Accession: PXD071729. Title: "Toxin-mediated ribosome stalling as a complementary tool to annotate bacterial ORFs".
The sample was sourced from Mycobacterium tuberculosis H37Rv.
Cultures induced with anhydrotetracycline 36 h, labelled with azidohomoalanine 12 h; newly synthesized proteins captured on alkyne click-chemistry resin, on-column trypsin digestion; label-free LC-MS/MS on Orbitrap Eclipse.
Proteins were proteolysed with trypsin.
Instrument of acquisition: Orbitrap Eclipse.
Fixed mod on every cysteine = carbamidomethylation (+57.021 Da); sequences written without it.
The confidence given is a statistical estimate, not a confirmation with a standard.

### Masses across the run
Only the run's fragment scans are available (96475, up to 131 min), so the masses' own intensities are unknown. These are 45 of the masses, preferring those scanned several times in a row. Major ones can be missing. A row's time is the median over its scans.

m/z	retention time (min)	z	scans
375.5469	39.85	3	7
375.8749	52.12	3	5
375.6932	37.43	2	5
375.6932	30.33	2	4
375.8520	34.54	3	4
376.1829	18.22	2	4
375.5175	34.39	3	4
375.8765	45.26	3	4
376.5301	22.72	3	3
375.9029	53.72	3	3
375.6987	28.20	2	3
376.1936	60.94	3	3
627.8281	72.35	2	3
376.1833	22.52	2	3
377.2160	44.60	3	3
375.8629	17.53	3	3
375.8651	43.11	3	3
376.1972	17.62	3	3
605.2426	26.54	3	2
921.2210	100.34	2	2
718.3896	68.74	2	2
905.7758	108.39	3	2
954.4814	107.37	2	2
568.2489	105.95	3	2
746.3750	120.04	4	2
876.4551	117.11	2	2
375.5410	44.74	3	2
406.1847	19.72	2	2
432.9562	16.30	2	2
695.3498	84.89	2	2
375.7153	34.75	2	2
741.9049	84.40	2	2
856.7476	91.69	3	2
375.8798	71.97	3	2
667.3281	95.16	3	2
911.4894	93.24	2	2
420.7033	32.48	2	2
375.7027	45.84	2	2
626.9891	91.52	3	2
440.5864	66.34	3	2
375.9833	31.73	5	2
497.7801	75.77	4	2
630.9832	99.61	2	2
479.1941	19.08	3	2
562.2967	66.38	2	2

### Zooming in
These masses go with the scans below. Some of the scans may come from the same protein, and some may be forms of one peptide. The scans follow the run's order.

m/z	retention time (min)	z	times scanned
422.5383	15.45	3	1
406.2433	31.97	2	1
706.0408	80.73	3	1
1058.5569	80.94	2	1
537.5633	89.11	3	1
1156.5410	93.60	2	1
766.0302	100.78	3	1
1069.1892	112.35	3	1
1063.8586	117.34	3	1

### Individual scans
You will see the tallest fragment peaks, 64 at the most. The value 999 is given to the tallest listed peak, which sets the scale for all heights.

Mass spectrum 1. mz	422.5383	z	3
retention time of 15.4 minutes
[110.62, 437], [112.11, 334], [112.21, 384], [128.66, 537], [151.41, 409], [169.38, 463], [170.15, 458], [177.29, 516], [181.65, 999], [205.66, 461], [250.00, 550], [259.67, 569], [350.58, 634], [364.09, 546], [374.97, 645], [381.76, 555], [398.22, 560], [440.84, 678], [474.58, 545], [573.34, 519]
Identified fragments: none made
Best hit: not identified

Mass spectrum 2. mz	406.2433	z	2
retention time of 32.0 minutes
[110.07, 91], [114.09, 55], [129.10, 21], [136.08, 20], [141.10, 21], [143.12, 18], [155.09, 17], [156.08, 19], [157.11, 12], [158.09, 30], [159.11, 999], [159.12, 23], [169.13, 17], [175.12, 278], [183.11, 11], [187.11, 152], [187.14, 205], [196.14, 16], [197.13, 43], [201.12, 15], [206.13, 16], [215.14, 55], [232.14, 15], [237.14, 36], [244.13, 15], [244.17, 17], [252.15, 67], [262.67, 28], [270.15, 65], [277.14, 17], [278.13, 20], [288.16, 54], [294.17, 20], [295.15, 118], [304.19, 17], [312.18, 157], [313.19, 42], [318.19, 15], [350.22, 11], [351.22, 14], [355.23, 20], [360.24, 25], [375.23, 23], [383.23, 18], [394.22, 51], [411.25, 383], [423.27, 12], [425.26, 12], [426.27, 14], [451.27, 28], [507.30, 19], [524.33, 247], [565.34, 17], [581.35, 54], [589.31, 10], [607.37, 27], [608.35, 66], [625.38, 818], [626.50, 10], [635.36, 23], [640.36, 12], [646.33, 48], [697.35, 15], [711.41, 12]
Identified fragments: y1 175.12, y2 312.18, y3 411.25, y4 524.33, y4 2+ 262.67, y5 625.38, y5 2+ 313.19, b2 187.11, b3 288.16, y1-H2O 157.11, y1-NH3 158.09, y2-H2O 294.17, y2-NH3 295.15, y3-NH3 394.22, y4-NH3 507.30, y5-H2O 607.37, y5-NH3 608.35, y5-H2O 2+ 304.19, b3-H2O 270.15, b4-H2O 383.23, a2 159.11, internal-VT-H2O 183.11, internal-TL-CO 187.14, internal-TL-H2O 197.13, internal-VT 201.12, internal-TL 215.14, internal-VH 237.14, internal-LVH 350.22, internal-TLVH 451.27, imm(H) 110.07
Best hit: SVTLVHR (99%)
Source protein: Thioredoxin reductase (trxB, P9WHH1)

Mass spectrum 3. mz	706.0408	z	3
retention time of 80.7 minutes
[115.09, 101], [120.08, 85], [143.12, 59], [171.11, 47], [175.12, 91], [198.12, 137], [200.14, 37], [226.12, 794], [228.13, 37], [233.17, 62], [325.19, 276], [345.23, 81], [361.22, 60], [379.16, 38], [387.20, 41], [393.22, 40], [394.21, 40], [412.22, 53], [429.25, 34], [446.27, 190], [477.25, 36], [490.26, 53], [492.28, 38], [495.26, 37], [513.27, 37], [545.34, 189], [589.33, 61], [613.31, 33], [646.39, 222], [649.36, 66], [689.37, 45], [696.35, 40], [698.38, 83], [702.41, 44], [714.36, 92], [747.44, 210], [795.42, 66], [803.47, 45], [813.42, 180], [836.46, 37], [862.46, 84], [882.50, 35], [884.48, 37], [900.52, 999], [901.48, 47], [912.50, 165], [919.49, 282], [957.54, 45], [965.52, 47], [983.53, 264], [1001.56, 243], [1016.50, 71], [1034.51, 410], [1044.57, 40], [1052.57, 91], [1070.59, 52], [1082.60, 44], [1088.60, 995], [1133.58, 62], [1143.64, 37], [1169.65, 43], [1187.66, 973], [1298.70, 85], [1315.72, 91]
Identified fragments: y1 175.12, y3 345.23, y4 446.27, y5 545.34, y6 646.39, y7 747.44, y8 862.46, y9 919.49, y10 1034.51, y11 1133.58, b5 613.31, b6 714.36, b7 813.42, b8 912.50, b9 983.53, b9 2+ 492.28, b10 1082.60, y4-NH3 429.25, y9-H2O 901.48, y10-H2O 1016.50, b6-H2O 696.35, b7-H2O 795.42, b9-H2O 965.52, a2 233.17, imm(F) 120.08
Best hit: FLTNHTVVAVDGDTTVTGLR (99%)
Source protein: Thioredoxin reductase (trxB, P9WHH1)

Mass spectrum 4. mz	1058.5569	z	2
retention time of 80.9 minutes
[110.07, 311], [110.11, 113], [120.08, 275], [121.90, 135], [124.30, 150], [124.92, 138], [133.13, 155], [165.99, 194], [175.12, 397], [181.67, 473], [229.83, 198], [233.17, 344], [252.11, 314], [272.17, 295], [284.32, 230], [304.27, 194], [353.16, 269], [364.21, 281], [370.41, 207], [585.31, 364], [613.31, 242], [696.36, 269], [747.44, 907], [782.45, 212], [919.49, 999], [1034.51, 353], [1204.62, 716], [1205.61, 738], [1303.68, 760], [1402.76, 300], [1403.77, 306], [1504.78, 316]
The same neutral mass as scan 3, at another charge and at about the same time. The peaks in common include that scan's b5, y1, y7, y9 and y10.
Identified fragments: y1 175.12, y7 747.44, y9 919.49, y10 1034.51, y12 1204.62, y13 1303.68, y14 1402.76, b5 613.31, a2 233.17, a5 585.31, internal-NH 252.11, internal-TNH 353.16, imm(H) 110.07, imm(F) 120.08, y14 isotope 1403.77
Best hit: FLTNHTVVAVDGDTTVTGLR (90%)
Source protein: Thioredoxin reductase (trxB, P9WHH1)

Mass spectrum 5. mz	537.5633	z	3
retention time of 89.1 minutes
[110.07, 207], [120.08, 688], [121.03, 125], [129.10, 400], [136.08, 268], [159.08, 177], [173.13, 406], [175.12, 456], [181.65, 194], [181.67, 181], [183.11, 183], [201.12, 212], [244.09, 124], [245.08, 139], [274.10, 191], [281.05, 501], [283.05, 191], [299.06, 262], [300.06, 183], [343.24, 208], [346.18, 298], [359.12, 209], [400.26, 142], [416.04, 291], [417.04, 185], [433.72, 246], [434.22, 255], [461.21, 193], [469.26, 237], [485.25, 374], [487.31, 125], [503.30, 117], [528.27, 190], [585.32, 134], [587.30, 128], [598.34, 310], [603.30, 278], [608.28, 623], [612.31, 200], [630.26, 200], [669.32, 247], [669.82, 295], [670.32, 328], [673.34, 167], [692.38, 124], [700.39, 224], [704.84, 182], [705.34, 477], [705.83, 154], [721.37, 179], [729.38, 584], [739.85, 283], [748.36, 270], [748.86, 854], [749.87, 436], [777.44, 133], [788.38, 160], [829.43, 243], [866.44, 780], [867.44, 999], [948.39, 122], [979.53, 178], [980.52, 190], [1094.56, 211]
Identified fragments: y1 175.12, y3 469.26, y5 673.34, y6 788.38, y7 948.39, a2 129.10, imm(F) 120.08
Best hit: GVSSCATCDGFFFR (90%)
Source protein: Thioredoxin reductase (trxB, P9WHH1)

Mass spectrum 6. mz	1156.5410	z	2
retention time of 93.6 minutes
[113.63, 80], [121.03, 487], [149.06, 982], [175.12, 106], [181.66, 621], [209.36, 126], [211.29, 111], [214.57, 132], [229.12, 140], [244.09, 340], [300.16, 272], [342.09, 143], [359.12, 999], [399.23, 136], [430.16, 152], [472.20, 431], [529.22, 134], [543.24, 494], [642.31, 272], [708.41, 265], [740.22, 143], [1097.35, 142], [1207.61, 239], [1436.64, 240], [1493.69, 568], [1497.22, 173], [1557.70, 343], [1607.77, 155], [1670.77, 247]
Identified fragments: y1 175.12, y6 708.41, y15 1557.70, y16 1670.77, b2 244.09, b3 359.12, b4 472.20, b5 543.24, b6 642.31, y11-CH4SO 1207.61, y15-CH4SO 1493.69, b3-NH3 342.09, internal-DI 229.12, internal-DIA 300.16, internal-DIAV 399.23
Best hit: DQDIAVIGGGDSAM(ox)EEATFLTR (90%)
Source protein: Thioredoxin reductase (trxB, P9WHH1)

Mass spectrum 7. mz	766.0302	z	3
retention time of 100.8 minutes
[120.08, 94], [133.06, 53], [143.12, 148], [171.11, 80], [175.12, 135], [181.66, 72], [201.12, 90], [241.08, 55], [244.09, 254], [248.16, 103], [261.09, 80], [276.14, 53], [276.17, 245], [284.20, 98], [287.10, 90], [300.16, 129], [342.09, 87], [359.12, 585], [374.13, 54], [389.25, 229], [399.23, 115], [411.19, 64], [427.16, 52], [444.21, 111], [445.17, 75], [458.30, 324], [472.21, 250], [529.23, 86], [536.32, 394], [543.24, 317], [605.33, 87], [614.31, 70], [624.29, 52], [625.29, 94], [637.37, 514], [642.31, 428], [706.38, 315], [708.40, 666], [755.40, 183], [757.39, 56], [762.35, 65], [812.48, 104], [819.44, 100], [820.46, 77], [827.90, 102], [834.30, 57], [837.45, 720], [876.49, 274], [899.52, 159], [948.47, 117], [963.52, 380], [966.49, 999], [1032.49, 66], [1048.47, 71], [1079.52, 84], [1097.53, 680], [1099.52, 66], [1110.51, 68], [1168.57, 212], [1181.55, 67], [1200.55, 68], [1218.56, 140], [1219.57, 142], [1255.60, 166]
Against scan 6, this peptide measures about 16.00 Da lighter. The peaks in common include scan 6's b2, b3, b4, b5, b6, y1 and y6.
Identified fragments: y1 175.12, y2 276.17, y3 389.25, y4 536.32, y5 637.37, y6 708.40, y7 837.45, y8 966.49, y9 1097.53, y10 1168.57, y11 1255.60, y16 2+ 827.90, b2 244.09, b3 359.12, b4 472.21, b5 543.24, b6 642.31, b7 755.40, y7-H2O 819.44, y8-H2O 948.47, y9-H2O 1079.52, y15-H2O 2+ 762.35, b3-NH3 342.09, b6-NH3 625.29, b12-H2O 1110.51, b13-H2O 1181.55, a4 444.21, internal-ME 261.09, internal-GGGD 287.10, internal-DIA 300.16, internal-DIAV 399.23, imm(F) 120.08
Best hit: DQDIAVIGGGDSAMEEATFLTR (99%)
Source protein: Thioredoxin reductase (trxB, P9WHH1)
Likely co-fragmented peptide: GLIGTDAFQEADISGITM(ox)PITK/3 at m/z 765.39, with b2 171.11, y2 248.16, b3 284.20, y4 458.30, y5 605.33, y6 706.38, y8 876.49, y9 963.52, b12 1218.56

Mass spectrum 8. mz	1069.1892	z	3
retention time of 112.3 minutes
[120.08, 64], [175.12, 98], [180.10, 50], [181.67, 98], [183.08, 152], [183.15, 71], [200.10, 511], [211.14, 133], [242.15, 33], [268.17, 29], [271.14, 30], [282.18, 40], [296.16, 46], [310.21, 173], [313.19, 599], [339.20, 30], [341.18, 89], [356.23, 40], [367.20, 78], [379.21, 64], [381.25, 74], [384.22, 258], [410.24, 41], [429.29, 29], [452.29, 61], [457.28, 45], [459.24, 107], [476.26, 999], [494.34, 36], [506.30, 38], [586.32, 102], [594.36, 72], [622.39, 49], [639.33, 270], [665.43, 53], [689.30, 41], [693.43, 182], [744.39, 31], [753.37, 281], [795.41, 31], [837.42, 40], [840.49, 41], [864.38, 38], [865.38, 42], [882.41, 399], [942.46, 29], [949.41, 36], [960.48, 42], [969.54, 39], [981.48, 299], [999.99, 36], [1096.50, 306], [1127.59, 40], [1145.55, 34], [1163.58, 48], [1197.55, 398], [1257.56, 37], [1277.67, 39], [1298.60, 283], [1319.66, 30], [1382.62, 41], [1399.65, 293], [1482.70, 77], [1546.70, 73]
Identified fragments: y1 175.12, y3 379.21, y4 476.26, y5 639.33, y6 753.37, y7 882.41, y8 981.48, y9 1096.50, y10 1197.55, y11 1298.60, y12 1399.65, b2 200.10, b3 313.19, b4 384.22, b6 594.36, b7 693.43, b8 840.49, b9 969.54, y4-NH3 459.24, y7-NH3 865.38, y12-NH3 1382.62, y13-CH4SO 1482.70, b2-NH3 183.08, b3-NH3 296.16, b4-NH3 367.20, a4 356.23, a7 665.43, internal-PL-CO 183.15, internal-PL 211.14, internal-QL 242.15, internal-LAP 282.18, internal-PLV 310.21, internal-APLV 381.25, internal-QLAP 410.24, internal-PLVF 457.28, internal-PLVFE 586.32, imm(F) 120.08
Best hit: AQLAPLVFEGTSFGGALM(ox)TTTDVENYPGFR (99%)
Source protein: Thioredoxin reductase (trxB, P9WHH1)

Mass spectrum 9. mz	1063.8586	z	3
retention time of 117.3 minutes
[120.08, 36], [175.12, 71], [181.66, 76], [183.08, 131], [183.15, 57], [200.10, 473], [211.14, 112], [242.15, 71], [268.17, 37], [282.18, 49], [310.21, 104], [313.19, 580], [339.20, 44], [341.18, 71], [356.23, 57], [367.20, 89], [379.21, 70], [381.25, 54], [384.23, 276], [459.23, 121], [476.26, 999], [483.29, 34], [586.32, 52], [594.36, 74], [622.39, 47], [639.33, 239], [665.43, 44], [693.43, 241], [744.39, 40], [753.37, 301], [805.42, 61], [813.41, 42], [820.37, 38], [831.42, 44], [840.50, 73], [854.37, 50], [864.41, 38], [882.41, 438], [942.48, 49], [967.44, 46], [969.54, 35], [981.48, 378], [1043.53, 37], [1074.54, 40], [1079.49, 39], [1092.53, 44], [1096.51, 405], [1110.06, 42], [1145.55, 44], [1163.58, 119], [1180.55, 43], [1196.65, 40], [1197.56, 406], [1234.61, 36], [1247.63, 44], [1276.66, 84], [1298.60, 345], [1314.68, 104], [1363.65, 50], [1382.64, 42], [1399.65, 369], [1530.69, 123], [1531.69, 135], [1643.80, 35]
Relative to scan 8, this peptide measures about 15.99 Da lighter. The peaks in common include scan 8's y5, y6, y7, y8, y9, y10, y11 and y12.
Identified fragments: y1 175.12, y3 379.21, y4 476.26, y5 639.33, y6 753.37, y7 882.41, y8 981.48, y9 1096.51, y10 1197.56, y11 1298.60, y12 1399.65, y13 1530.69, b2 200.10, b3 313.19, b4 384.23, b6 594.36, b7 693.43, b8 840.50, b9 969.54, y4-NH3 459.23, y9-NH3 1079.49, b2-NH3 183.08, b4-NH3 367.20, a4 356.23, a7 665.43, internal-PL-CO 183.15, internal-PL 211.14, internal-QL 242.15, internal-LAP 282.18, internal-PLV 310.21, internal-APLV 381.25, internal-PLVFE 586.32, imm(F) 120.08, y13 isotope 1531.69
Best hit: AQLAPLVFEGTSFGGALMTTTDVENYPGFR (99%)
Source protein: Thioredoxin reductase (trxB, P9WHH1)

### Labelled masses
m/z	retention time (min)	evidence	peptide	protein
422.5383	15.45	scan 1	unknown	-
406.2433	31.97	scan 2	SVTLVHR	trxB
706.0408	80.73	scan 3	FLTNHTVVAVDGDTTVTGLR	trxB
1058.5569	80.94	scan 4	FLTNHTVVAVDGDTTVTGLR	trxB
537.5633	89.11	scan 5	GVSSCATCDGFFFR	trxB
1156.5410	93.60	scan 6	DQDIAVIGGGDSAM(ox)EEATFLTR	trxB
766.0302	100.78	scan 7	DQDIAVIGGGDSAMEEATFLTR	trxB
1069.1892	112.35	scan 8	AQLAPLVFEGTSFGGALM(ox)TTTDVENYPGFR	trxB
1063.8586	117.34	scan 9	AQLAPLVFEGTSFGGALMTTTDVENYPGFR	trxB

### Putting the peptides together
- Scans 2, 3, 4, 5, 6, 7, 8 and 9: 5 peptides of Thioredoxin reductase (trxB, P9WHH1). These scans cover residues 36-65, 141-176, 180-186 and 208-227 of its 335 residues.